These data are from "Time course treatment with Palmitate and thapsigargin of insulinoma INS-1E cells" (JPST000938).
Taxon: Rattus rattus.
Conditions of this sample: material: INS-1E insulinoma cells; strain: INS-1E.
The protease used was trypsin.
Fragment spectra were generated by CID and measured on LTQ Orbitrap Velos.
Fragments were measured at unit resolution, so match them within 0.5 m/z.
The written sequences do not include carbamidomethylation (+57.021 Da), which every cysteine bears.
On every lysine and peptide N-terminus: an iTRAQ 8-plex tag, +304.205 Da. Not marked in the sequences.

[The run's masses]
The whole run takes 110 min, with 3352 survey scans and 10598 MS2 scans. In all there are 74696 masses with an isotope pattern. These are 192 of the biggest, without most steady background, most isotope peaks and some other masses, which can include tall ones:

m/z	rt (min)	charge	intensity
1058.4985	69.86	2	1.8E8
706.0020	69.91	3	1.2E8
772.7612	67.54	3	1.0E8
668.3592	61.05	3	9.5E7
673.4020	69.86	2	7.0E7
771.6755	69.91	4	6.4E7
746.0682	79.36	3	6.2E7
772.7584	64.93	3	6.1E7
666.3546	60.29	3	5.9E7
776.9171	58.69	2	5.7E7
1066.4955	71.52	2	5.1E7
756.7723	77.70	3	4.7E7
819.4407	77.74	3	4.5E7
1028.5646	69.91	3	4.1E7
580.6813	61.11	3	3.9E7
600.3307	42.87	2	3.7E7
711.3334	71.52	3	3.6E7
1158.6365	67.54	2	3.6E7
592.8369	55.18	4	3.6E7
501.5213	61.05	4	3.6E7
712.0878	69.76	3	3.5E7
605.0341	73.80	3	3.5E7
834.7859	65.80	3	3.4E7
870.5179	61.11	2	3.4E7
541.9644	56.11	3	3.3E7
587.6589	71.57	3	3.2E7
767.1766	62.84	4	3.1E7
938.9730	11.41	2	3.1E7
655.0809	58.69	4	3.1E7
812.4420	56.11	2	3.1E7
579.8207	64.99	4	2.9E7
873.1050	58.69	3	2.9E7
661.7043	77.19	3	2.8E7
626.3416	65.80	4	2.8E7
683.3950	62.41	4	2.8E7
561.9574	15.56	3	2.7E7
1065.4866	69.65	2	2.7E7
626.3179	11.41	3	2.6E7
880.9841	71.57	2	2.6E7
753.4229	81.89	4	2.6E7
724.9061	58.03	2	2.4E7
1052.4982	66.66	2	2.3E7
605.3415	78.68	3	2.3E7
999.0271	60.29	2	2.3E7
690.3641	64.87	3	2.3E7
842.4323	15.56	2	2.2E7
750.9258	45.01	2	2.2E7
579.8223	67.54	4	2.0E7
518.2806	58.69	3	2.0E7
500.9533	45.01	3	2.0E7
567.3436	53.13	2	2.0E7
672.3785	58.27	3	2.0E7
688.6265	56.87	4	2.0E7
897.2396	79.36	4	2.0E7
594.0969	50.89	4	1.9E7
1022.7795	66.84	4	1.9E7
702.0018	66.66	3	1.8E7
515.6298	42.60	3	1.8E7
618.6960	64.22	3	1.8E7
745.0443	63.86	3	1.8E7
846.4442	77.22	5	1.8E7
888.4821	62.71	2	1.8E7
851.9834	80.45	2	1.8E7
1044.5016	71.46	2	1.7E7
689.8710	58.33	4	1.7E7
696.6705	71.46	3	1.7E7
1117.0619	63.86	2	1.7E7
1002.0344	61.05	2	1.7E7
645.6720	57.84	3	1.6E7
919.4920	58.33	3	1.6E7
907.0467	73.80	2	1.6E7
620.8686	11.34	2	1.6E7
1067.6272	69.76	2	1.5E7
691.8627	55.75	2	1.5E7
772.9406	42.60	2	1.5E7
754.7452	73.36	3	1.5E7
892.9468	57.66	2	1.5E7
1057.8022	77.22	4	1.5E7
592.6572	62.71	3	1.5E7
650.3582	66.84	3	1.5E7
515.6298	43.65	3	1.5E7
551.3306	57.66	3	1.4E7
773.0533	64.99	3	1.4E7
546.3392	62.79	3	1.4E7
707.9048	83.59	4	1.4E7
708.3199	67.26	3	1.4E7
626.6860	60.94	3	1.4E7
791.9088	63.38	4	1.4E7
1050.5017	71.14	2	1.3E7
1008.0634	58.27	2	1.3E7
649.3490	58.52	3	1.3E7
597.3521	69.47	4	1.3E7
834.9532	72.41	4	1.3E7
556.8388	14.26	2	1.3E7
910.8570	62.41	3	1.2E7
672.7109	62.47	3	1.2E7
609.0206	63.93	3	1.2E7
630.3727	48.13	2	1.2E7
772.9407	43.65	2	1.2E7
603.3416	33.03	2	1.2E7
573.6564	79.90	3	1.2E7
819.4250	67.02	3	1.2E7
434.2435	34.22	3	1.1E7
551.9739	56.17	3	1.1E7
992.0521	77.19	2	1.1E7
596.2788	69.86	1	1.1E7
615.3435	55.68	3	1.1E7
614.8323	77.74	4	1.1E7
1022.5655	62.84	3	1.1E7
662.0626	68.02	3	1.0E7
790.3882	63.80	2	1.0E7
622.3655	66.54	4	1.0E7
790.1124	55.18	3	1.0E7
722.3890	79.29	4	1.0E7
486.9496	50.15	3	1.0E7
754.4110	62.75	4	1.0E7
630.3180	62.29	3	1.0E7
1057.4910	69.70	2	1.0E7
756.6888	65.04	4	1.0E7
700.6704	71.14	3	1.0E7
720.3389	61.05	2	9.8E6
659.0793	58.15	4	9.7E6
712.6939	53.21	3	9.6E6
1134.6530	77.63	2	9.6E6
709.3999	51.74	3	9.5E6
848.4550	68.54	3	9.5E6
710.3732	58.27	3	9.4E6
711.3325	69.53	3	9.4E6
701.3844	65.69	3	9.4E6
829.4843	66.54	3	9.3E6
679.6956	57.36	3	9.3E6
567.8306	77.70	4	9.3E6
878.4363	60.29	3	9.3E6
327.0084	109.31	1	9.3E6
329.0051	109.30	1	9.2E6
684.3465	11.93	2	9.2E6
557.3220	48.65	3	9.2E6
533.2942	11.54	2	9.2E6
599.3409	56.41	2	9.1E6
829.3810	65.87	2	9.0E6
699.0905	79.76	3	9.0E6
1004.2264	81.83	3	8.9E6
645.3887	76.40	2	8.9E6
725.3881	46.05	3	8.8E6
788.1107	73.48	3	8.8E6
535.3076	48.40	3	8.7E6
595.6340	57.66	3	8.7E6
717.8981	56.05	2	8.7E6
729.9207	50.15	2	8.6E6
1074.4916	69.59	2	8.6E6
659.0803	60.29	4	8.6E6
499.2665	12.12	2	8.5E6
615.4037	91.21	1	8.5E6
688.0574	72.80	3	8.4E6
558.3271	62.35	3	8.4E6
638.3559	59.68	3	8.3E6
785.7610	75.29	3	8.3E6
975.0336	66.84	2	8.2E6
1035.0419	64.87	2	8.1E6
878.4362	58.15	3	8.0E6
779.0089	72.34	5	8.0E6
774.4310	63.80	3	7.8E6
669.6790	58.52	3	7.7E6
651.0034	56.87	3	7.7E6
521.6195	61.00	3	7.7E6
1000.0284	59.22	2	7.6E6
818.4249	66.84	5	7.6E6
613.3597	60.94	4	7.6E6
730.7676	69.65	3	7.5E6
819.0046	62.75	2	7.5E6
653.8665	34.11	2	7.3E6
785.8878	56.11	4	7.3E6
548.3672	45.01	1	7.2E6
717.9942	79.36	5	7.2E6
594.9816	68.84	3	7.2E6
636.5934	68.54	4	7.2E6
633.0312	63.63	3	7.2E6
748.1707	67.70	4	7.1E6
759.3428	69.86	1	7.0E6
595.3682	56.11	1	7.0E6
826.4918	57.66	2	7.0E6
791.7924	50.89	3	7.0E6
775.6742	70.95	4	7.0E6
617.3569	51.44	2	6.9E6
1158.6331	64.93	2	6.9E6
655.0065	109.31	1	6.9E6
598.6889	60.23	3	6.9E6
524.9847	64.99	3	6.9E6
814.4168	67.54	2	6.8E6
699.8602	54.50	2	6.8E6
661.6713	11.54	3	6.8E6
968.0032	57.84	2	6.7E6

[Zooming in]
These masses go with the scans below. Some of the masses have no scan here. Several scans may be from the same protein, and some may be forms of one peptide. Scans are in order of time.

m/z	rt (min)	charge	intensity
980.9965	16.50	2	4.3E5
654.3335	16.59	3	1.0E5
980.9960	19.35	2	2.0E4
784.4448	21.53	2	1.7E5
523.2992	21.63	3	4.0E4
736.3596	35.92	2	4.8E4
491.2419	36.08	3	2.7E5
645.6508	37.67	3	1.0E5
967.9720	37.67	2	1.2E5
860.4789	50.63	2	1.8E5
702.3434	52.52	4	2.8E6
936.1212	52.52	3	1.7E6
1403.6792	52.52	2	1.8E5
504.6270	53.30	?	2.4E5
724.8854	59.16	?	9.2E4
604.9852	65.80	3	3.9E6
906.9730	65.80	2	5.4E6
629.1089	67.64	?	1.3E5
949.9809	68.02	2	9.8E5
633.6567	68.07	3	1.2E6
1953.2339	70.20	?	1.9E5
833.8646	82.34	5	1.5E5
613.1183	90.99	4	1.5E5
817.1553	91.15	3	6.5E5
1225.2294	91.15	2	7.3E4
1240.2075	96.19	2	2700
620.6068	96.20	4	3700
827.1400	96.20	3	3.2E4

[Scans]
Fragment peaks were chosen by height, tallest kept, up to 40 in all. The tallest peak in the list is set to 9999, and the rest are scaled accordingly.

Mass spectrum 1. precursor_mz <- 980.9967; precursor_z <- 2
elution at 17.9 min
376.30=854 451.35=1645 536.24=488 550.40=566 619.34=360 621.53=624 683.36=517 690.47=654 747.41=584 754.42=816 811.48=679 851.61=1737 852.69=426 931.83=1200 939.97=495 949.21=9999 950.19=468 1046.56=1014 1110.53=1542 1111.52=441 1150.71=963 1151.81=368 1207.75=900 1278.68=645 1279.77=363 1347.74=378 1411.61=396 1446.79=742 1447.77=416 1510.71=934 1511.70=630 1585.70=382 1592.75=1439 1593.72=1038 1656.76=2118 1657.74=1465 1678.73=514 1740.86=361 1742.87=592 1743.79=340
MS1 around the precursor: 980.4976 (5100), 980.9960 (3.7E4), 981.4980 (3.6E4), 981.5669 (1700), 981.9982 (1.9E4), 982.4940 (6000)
Best match: ACM(ox)AGPSDTEAVK (99%)
Explained peaks: 376.30 b1 | 451.35 y1 | 536.24 b2 | 550.40 y2 | 621.53 y3 | 683.36 b3 | 754.42 b4 | 811.48 b5 | 851.61 y5 | 852.69 y5 iso1 | 1110.53 b8 | 1111.52 b8 iso1 | 1150.71 y8 | 1151.81 y8 iso1 | 1207.75 y9 | 1278.68 y10 | 1279.77 y10 iso1 | 1411.61 b11 | 1510.71 b12 | 1511.70 b12 iso1 | 1585.70 y12

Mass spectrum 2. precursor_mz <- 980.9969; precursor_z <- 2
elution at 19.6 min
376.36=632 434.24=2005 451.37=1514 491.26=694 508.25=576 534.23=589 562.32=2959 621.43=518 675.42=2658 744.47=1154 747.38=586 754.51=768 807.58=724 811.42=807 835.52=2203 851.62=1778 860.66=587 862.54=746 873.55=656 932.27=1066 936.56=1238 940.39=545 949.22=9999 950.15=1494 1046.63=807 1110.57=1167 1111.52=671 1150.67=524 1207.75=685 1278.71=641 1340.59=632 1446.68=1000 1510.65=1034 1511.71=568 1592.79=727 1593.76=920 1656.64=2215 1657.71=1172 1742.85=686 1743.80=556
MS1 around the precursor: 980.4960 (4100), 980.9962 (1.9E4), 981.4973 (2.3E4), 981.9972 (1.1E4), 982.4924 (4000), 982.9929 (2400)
Same precursor as scan 1, but 2 min later. The peaks in common include that scan's b8, b12, y1, y3, y5, y8, y9 and y10.
Best match: ACM(ox)AGPSDTEAVK (99%)
Explained peaks: 376.36 b1 | 451.37 y1 | 508.25 a2 | 621.43 y3 | 754.51 b4 | 811.42 b5 | 851.62 y5 | 1110.57 b8 | 1111.52 b8 iso1 | 1150.67 y8 | 1207.75 y9 | 1278.71 y10 | 1340.59 b10 | 1510.65 b12 | 1511.71 b12 iso1

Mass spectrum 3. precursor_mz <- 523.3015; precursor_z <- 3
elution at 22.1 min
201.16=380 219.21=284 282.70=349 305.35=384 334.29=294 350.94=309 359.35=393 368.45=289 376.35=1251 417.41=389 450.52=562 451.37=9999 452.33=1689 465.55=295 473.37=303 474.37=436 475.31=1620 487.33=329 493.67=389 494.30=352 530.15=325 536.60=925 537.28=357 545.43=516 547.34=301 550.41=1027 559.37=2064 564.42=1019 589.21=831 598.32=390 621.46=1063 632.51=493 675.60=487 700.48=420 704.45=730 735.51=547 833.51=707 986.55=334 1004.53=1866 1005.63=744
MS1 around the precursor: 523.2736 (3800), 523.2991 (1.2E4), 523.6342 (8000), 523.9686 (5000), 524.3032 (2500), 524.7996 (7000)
Best match: AVNDENGLK (99%)
Explained peaks: 282.70 y2++ | 368.45 y4++ | 376.35 b1 | 417.41 b5++ | 451.37 y1 | 452.33 y1 iso1 | 474.37 b6++ | 475.31 b2 | 550.41 b8-H2O++ | 559.37 b8++ | 564.42 y2 | 621.46 y3 | 704.45 b4 | 735.51 y4 | 833.51 b5 | 986.55 b7-H2O | 1004.53 b7 | 1005.63 b7 iso1

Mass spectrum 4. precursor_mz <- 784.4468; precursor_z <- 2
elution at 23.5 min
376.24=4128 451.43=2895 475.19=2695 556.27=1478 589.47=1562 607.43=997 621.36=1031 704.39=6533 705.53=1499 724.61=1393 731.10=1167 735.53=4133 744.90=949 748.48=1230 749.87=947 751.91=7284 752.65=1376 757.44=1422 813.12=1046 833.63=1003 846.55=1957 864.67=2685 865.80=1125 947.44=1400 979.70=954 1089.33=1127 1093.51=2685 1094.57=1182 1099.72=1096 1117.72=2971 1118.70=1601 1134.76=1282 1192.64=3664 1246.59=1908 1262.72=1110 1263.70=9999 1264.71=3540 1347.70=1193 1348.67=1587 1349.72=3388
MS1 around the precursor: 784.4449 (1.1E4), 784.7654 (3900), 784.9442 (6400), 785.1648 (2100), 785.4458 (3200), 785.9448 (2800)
The same neutral mass as scan 3, at another charge. Shared peaks include that scan's b1, b2, b4, b5, y1, y3 and y4.
Best match: AVNDENGLK (99%)
Explained peaks: 376.24 b1 | 451.43 y1 | 475.19 b2 | 589.47 b3 | 621.36 y3 | 704.39 b4 | 705.53 b4 iso1 | 735.53 y4 | 833.63 b5 | 846.55 y5-H2O | 864.67 y5 | 865.80 y5 iso1 | 947.44 b6 | 979.70 y6 | 1093.51 y7 | 1094.57 y7 iso1 | 1099.72 b8-H2O | 1117.72 b8 | 1118.70 b8 iso1 | 1192.64 y8

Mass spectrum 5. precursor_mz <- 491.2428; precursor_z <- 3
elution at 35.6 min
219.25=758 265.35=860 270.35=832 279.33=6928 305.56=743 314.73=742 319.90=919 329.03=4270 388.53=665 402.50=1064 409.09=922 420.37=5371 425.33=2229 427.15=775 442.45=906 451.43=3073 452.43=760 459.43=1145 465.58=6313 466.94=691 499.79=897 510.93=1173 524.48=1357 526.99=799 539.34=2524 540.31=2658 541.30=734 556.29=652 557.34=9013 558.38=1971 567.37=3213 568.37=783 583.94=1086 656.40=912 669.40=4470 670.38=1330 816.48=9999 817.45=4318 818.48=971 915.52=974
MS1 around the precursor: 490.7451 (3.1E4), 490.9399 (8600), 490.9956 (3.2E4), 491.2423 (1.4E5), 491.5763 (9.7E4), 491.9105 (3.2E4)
Best match: DHVFEDSYR (99%)
Explained peaks: 279.33 b2++ | 329.03 b3++ | 402.50 b4++ | 409.09 y6++ | 420.37 b1 | 425.33 y3 | 466.94 b5++ | 524.48 b6++ | 526.99 y8++ | 539.34 b2-H2O | 540.31 y4 | 541.30 y4 iso1 | 557.34 b2 | 558.38 b2 iso1 | 656.40 b3 | 669.40 y5 | 670.38 y5 iso1 | 816.48 y6 | 817.45 y6 iso1 | 915.52 y7

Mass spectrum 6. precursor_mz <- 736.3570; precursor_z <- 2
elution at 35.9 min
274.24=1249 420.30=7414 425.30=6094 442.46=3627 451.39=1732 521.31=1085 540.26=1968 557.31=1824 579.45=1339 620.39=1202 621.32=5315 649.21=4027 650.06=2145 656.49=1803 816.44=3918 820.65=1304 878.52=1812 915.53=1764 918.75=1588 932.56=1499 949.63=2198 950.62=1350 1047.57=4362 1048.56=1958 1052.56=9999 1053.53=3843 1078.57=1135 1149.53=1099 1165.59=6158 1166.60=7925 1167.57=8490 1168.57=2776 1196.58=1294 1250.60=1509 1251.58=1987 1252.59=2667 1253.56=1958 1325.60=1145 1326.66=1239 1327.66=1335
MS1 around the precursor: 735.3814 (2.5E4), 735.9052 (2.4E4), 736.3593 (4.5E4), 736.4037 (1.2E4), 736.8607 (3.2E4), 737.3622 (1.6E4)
The same neutral mass as scan 5, in a different charge state and at about the same time. The peaks in common include that scan's b1, b2, b3, y3, y4, y6 and y7.
Best match: DHVFEDSYR (99%)
Explained peaks: 420.30 b1 | 425.30 y3 | 540.26 y4 | 557.31 b2 | 656.49 b3 | 816.44 y6 | 915.53 y7 | 932.56 b5 | 1047.57 b6 | 1048.56 b6 iso1 | 1052.56 y8 | 1053.53 y8 iso1

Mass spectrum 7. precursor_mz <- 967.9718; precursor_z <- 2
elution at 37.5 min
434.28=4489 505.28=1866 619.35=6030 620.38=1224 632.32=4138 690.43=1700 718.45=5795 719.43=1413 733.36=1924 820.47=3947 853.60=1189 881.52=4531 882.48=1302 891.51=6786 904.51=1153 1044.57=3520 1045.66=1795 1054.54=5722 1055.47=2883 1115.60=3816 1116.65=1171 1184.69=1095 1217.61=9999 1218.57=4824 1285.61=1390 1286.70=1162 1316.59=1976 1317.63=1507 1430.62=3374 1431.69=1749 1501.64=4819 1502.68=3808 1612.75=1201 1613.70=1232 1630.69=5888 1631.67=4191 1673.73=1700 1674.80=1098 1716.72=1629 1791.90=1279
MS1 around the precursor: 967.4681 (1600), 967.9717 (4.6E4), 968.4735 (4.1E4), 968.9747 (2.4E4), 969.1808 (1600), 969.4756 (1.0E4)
Best match: EANVYYASTPSGESR (99%)
Explained peaks: 434.28 b1 | 505.28 b2 | 619.35 b3 | 620.38 b3 iso1 | 632.32 y6 | 690.43 a4 | 718.45 b4 | 719.43 b4 iso1 | 733.36 y7 | 820.47 y8 | 853.60 a5 | 881.52 b5 | 882.48 b5 iso1 | 891.51 y9 | 1044.57 b6 | 1045.66 b6 iso1 | 1054.54 y10 | 1055.47 y10 iso1 | 1115.60 b7 | 1116.65 b7 iso1 | 1184.69 b8-H2O | 1217.61 y11 | 1218.57 y11 iso1 | 1285.61 b9-H2O | 1316.59 y12 | 1317.63 y12 iso1 | 1430.62 y13 | 1431.69 y13 iso1 | 1501.64 y14 | 1502.68 y14 iso1 | 1673.73 b13 | 1674.80 b13 iso1

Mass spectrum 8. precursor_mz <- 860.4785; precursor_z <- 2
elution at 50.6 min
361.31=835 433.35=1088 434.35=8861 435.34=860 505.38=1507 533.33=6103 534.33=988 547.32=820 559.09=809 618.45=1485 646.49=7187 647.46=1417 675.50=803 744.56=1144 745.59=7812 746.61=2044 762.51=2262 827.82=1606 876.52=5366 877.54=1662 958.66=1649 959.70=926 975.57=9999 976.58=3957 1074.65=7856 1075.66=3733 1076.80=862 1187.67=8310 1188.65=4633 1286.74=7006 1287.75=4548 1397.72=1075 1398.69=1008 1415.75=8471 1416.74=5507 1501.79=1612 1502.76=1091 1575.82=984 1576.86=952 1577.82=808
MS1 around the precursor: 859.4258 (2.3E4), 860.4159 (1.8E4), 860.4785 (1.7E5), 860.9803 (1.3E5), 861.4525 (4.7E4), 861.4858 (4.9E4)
Best match: EVLVVNSQGEVSR (99%)
Explained peaks: 361.31 y3 | 434.35 b1 | 435.34 b1 iso1 | 505.38 a2 | 533.33 b2 | 534.33 b2 iso1 | 547.32 y5 | 618.45 a3 | 646.49 b3 | 647.46 b3 iso1 | 675.50 y6 | 745.59 b4 | 746.61 b4 iso1 | 762.51 y7 | 876.52 y8 | 877.54 y8 iso1 | 958.66 b6 | 959.70 b6 iso1 | 975.57 y9 | 976.58 y9 iso1 | 1074.65 y10 | 1075.66 y10 iso1 | 1187.67 y11 | 1188.65 y11 iso1 | 1286.74 y12 | 1287.75 y12 iso1

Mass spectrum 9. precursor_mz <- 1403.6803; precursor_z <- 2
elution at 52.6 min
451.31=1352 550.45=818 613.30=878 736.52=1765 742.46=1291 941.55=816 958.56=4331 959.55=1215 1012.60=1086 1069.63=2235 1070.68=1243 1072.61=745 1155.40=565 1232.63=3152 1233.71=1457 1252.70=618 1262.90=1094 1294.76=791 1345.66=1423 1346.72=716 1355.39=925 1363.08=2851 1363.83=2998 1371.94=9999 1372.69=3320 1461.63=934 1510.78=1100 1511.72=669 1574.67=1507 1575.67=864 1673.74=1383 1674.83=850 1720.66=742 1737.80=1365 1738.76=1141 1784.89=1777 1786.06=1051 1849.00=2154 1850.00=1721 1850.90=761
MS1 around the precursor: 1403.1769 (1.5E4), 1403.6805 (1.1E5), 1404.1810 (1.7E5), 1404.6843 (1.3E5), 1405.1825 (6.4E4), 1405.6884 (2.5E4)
Best match: GNHETDNM(ox)NQIYGFEGEVK (99%)
Explained peaks: 451.31 y1 | 550.45 y2 | 613.30 b3 | 736.52 y4 | 742.46 b4 | 941.55 b6-NH3 | 958.56 b6 | 959.55 b6 iso1 | 1012.60 y6 | 1069.63 y7 | 1070.68 y7 iso1 | 1072.61 b7 | 1232.63 y8 | 1233.71 y8 iso1 | 1345.66 y9 | 1346.72 y9 iso1 | 1461.63 b10 | 1574.67 b11 | 1575.67 b11 iso1 | 1720.66 b12-NH3 | 1737.80 b12 | 1738.76 b12 iso1 | 1849.00 y13 | 1850.00 y13 iso1

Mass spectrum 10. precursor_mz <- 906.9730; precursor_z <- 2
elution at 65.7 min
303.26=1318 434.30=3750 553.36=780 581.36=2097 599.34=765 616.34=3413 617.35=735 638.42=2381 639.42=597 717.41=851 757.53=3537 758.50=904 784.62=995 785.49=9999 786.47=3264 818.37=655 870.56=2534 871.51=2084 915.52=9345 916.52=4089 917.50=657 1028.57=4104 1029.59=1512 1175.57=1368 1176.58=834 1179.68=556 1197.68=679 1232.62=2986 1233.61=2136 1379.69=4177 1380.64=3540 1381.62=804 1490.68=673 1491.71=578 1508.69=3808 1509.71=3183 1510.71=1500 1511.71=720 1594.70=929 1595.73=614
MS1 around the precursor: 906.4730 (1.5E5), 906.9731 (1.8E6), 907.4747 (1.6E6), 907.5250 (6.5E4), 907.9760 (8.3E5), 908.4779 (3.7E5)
Best match: EFGFLPTTPSEQR (99%)
Explained peaks: 303.26 y2 | 434.30 b1 | 553.36 a2 | 581.36 b2 | 599.34 y5-NH3 | 616.34 y5 | 617.35 y5 iso1 | 638.42 b3 | 639.42 b3 iso1 | 717.41 y6 | 757.53 a4 | 785.49 b4 | 786.47 b4 iso1 | 818.37 y7 | 870.56 a5 | 915.52 y8 | 916.52 y8 iso1 | 1028.57 y9 | 1029.59 y9 iso1 | 1175.57 y10 | 1176.58 y10 iso1 | 1179.68 b8-H2O | 1197.68 b8 | 1232.62 y11 | 1233.61 y11 iso1 | 1379.69 y12 | 1380.64 y12 iso1

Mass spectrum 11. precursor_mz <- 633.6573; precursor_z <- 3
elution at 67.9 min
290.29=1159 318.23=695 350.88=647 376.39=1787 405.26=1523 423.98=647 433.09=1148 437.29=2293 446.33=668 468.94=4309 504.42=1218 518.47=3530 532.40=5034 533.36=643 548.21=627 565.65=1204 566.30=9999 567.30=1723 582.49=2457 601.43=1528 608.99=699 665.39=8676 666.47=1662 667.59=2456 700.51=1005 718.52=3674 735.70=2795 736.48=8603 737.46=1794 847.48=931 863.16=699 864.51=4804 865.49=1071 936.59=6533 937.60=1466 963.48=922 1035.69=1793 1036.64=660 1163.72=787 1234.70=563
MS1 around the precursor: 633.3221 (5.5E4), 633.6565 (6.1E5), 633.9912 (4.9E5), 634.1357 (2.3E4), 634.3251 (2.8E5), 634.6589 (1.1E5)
Best match: AGVSVW(diox)VQAVEM(ox)DR (90%)
Explained peaks: 290.29 y2 | 376.39 b1 | 423.98 y7-H2O++ | 433.09 y7++ | 437.29 y3 | 468.94 b6++ | 504.42 a3 | 518.47 b7++ | 532.40 b3 | 533.36 b3 iso1 | 548.21 y4-H2O | 566.30 y4 | 567.30 y4 iso1 | 582.49 b8++ or y9-H2O++ | 601.43 b4-H2O | 608.99 b9-H2O++ | 665.39 y5 | 666.47 y5 iso1 | 667.59 b10++ | 700.51 b5-H2O | 718.52 b5 | 736.48 y6 | 737.46 y6 iso1 | 847.48 y7-NH3 | 863.16 b13++ | 864.51 y7 | 865.49 y7 iso1 | 936.59 b6 | 937.60 b6 iso1 | 963.48 y8 | 1035.69 b7 | 1036.64 b7 iso1 | 1163.72 b8 | 1234.70 b9

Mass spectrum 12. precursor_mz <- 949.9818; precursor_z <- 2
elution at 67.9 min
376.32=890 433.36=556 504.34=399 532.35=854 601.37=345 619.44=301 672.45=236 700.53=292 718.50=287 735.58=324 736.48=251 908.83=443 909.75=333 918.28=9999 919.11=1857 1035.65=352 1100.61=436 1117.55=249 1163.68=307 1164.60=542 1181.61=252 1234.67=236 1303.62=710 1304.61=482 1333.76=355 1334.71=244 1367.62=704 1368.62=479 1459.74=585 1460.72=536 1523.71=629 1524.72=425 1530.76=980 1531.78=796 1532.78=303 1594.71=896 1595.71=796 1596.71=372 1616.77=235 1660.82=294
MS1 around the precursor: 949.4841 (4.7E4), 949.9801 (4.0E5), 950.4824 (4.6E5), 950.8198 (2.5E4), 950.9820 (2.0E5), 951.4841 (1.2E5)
The same neutral mass as scan 11, at another charge and at about the same time. The peaks in common include scan 11's b1, b3, b5, b7, b8 and b9.
Best match: AGVSVW(diox)VQAVEM(ox)DR (90%)
Explained peaks: 376.32 b1 | 433.36 b2 | 504.34 a3 | 532.35 b3 | 601.37 b4-H2O | 619.44 b4 | 700.53 b5-H2O | 718.50 b5 | 1035.65 b7 | 1163.68 b8 | 1164.60 y9-NH3 | 1181.61 y9 | 1234.67 b9 | 1333.76 b10 | 1334.71 b10 iso1 | 1367.62 y11 | 1368.62 y11 iso1 | 1523.71 y13 | 1524.72 y13 iso1

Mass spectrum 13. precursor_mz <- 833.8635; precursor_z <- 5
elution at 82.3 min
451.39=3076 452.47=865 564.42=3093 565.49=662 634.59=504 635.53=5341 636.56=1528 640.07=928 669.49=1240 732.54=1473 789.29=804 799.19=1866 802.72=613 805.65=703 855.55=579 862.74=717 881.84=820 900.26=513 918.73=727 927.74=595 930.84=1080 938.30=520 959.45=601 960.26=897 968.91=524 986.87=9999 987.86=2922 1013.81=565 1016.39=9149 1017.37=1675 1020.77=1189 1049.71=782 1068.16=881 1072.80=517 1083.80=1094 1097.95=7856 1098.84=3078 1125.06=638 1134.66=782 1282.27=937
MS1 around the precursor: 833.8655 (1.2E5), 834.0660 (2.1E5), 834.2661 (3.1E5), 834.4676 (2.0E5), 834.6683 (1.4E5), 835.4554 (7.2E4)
Best match: ALTSQLTDEELAQGRLYPSLANIQEVSANIAIK (90%)
Explained peaks: 451.39 y1 | 452.47 y1 iso1 | 564.42 y2 | 565.49 y2 iso1 | 635.53 y3 | 636.56 y3 iso1 | 802.72 y12++ | 805.65 b5 | 862.74 y5 | 918.73 b6 | 938.30 y15++ | 986.87 y16++ | 1016.39 b16++ | 1020.77 y7 | 1049.71 y26+++ | 1068.16 y17++ | 1097.95 b17++ | 1134.66 b8

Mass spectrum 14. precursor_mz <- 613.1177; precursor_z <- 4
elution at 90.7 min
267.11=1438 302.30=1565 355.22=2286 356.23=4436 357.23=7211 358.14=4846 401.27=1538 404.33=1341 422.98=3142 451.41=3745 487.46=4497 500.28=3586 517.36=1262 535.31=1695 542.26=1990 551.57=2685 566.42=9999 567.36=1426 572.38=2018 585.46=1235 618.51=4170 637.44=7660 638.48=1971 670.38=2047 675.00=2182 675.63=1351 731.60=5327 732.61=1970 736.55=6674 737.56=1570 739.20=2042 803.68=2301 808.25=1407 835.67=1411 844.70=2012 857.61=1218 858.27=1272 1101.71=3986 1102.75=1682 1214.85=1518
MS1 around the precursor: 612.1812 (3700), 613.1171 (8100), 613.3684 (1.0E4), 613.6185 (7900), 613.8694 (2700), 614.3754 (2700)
Best match: VLTILEQIPGM(ox)VVVADK (99%)
Explained peaks: 404.33 b1 | 422.98 b5++ | 451.41 y1 | 487.46 b6++ | 517.36 b2 | 551.57 b7++ | 566.42 y2 | 567.36 y2 iso1 | 618.51 b3 or y9++ | 637.44 y3 | 638.48 y3 iso1 | 675.00 y10++ | 731.60 b4 | 732.61 b4 iso1 | 736.55 y4 | 737.56 y4 iso1 | 739.20 y11++ | 803.68 y12++ | 808.25 b12++ | 835.67 y5 | 844.70 b5 | 857.61 b13++ | 1101.71 b7 | 1102.75 b7 iso1 | 1214.85 b8

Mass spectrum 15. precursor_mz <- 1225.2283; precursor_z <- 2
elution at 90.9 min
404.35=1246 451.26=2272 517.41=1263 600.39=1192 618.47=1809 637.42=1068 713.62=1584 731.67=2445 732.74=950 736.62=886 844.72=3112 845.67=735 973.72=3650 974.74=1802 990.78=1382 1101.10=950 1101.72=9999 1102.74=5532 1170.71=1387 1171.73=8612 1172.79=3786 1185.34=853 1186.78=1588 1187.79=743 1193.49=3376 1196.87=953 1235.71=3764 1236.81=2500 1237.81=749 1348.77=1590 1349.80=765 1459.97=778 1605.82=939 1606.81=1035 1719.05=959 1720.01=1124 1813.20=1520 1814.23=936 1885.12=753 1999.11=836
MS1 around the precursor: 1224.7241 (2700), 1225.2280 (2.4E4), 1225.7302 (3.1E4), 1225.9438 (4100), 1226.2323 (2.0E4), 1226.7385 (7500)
Same neutral mass as scan 14, in a different charge state and at about the same time. The peaks in common include scan 14's b1, b2, b4, b5, b7, y1, y3 and y4.
Best match: VLTILEQIPGM(ox)VVVADK (99%)
Explained peaks: 404.35 b1 | 451.26 y1 | 517.41 b2 | 600.39 b3-H2O | 618.47 b3 | 637.42 y3 | 713.62 b4-H2O | 731.67 b4 | 732.74 b4 iso1 | 736.62 y4 | 844.72 b5 | 845.67 b5 iso1 | 973.72 b6 | 974.74 b6 iso1 | 1101.72 b7 | 1102.74 b7 iso1 | 1186.78 a8 | 1196.87 b8-H2O | 1235.71 y9 | 1236.81 y9 iso1 | 1348.77 y10 | 1349.80 y10 iso1 | 1459.97 y11-NH3 | 1605.82 y12 | 1606.81 y12 iso1 | 1719.05 y13 | 1720.01 y13 iso1 | 1813.20 b14 | 1814.23 b14 iso1 | 1999.11 b16

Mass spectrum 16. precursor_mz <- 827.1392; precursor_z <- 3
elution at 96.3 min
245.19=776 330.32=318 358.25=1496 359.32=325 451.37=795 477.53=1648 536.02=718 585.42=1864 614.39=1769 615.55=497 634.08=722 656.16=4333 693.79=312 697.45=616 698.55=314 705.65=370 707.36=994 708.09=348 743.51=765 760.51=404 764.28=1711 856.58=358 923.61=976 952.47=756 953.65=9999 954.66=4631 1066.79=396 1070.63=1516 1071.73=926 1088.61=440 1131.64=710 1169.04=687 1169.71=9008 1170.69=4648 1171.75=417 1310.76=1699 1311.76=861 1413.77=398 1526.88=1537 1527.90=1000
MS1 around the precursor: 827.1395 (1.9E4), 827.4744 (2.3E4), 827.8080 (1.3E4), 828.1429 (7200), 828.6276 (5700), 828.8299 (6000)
Best match: NLIDYFVPFLPLEYK (99%)
Explained peaks: 451.37 y1 | 477.53 y5++ | 585.42 b7++ | 614.39 y2 | 615.55 y2 iso1 | 634.08 b8++ | 656.16 y8++ | 705.65 y9++ | 707.36 b9++ | 760.51 b4 | 764.28 b10++ | 856.58 y4 | 923.61 b5 | 953.65 y5 | 954.66 y5 iso1 | 1066.79 y6 | 1070.63 b6 | 1071.73 b6 iso1 | 1169.71 b7 | 1170.69 b7 iso1 | 1310.76 y8 | 1311.76 y8 iso1 | 1413.77 b9 | 1526.88 b10 | 1527.90 b10 iso1

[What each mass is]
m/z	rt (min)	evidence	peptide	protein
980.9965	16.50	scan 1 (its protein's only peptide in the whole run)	ACM(ox)AGPSDTEAVK	Ktn1 (rests on one peptide)
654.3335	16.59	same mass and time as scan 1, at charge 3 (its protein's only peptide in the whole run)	ACM(ox)AGPSDTEAVK	Ktn1 (rests on one peptide)
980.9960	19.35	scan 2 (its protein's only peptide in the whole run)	ACM(ox)AGPSDTEAVK	Ktn1 (rests on one peptide)
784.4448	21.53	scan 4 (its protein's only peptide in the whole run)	AVNDENGLK	Ebna1bp2 (rests on one peptide)
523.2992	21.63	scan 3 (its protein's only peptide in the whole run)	AVNDENGLK	Ebna1bp2 (rests on one peptide)
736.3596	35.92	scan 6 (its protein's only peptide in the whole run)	DHVFEDSYR	Huwe1 (rests on one peptide)
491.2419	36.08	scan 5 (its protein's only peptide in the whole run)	DHVFEDSYR	Huwe1 (rests on one peptide)
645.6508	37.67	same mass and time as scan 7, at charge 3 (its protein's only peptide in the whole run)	EANVYYASTPSGESR	Riok1 (rests on one peptide)
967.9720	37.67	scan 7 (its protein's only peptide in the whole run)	EANVYYASTPSGESR	Riok1 (rests on one peptide)
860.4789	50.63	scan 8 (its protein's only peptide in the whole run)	EVLVVNSQGEVSR	Bptf (rests on one peptide)
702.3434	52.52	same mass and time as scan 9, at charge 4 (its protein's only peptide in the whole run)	GNHETDNM(ox)NQIYGFEGEVK	Ppp5c (rests on one peptide)
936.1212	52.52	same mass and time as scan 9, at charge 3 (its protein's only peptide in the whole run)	GNHETDNM(ox)NQIYGFEGEVK	Ppp5c (rests on one peptide)
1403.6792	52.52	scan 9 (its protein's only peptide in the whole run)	GNHETDNM(ox)NQIYGFEGEVK	Ppp5c (rests on one peptide)
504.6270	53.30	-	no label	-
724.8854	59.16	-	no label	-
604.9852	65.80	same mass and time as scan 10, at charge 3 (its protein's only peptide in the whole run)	EFGFLPTTPSEQR	Stx7 (rests on one peptide)
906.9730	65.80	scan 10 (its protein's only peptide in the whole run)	EFGFLPTTPSEQR	Stx7 (rests on one peptide)
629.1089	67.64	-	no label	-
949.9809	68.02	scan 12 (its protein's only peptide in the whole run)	AGVSVW(diox)VQAVEM(ox)DR	Stard10 (rests on one peptide)
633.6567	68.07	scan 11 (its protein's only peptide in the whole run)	AGVSVW(diox)VQAVEM(ox)DR	Stard10 (rests on one peptide)
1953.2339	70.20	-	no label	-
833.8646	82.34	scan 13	ALTSQLTDEELAQGRLYPSLANIQEVSANIAIK	Me2
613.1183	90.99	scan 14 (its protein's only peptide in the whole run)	VLTILEQIPGM(ox)VVVADK	Plbd2 (rests on one peptide)
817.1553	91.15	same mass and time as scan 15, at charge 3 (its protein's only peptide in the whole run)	VLTILEQIPGM(ox)VVVADK	Plbd2 (rests on one peptide)
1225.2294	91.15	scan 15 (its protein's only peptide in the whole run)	VLTILEQIPGM(ox)VVVADK	Plbd2 (rests on one peptide)
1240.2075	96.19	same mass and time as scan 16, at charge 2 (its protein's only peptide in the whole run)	NLIDYFVPFLPLEYK	Tor1a (rests on one peptide)
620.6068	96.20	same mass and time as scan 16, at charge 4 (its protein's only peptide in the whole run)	NLIDYFVPFLPLEYK	Tor1a (rests on one peptide)
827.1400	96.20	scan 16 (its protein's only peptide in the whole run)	NLIDYFVPFLPLEYK	Tor1a (rests on one peptide)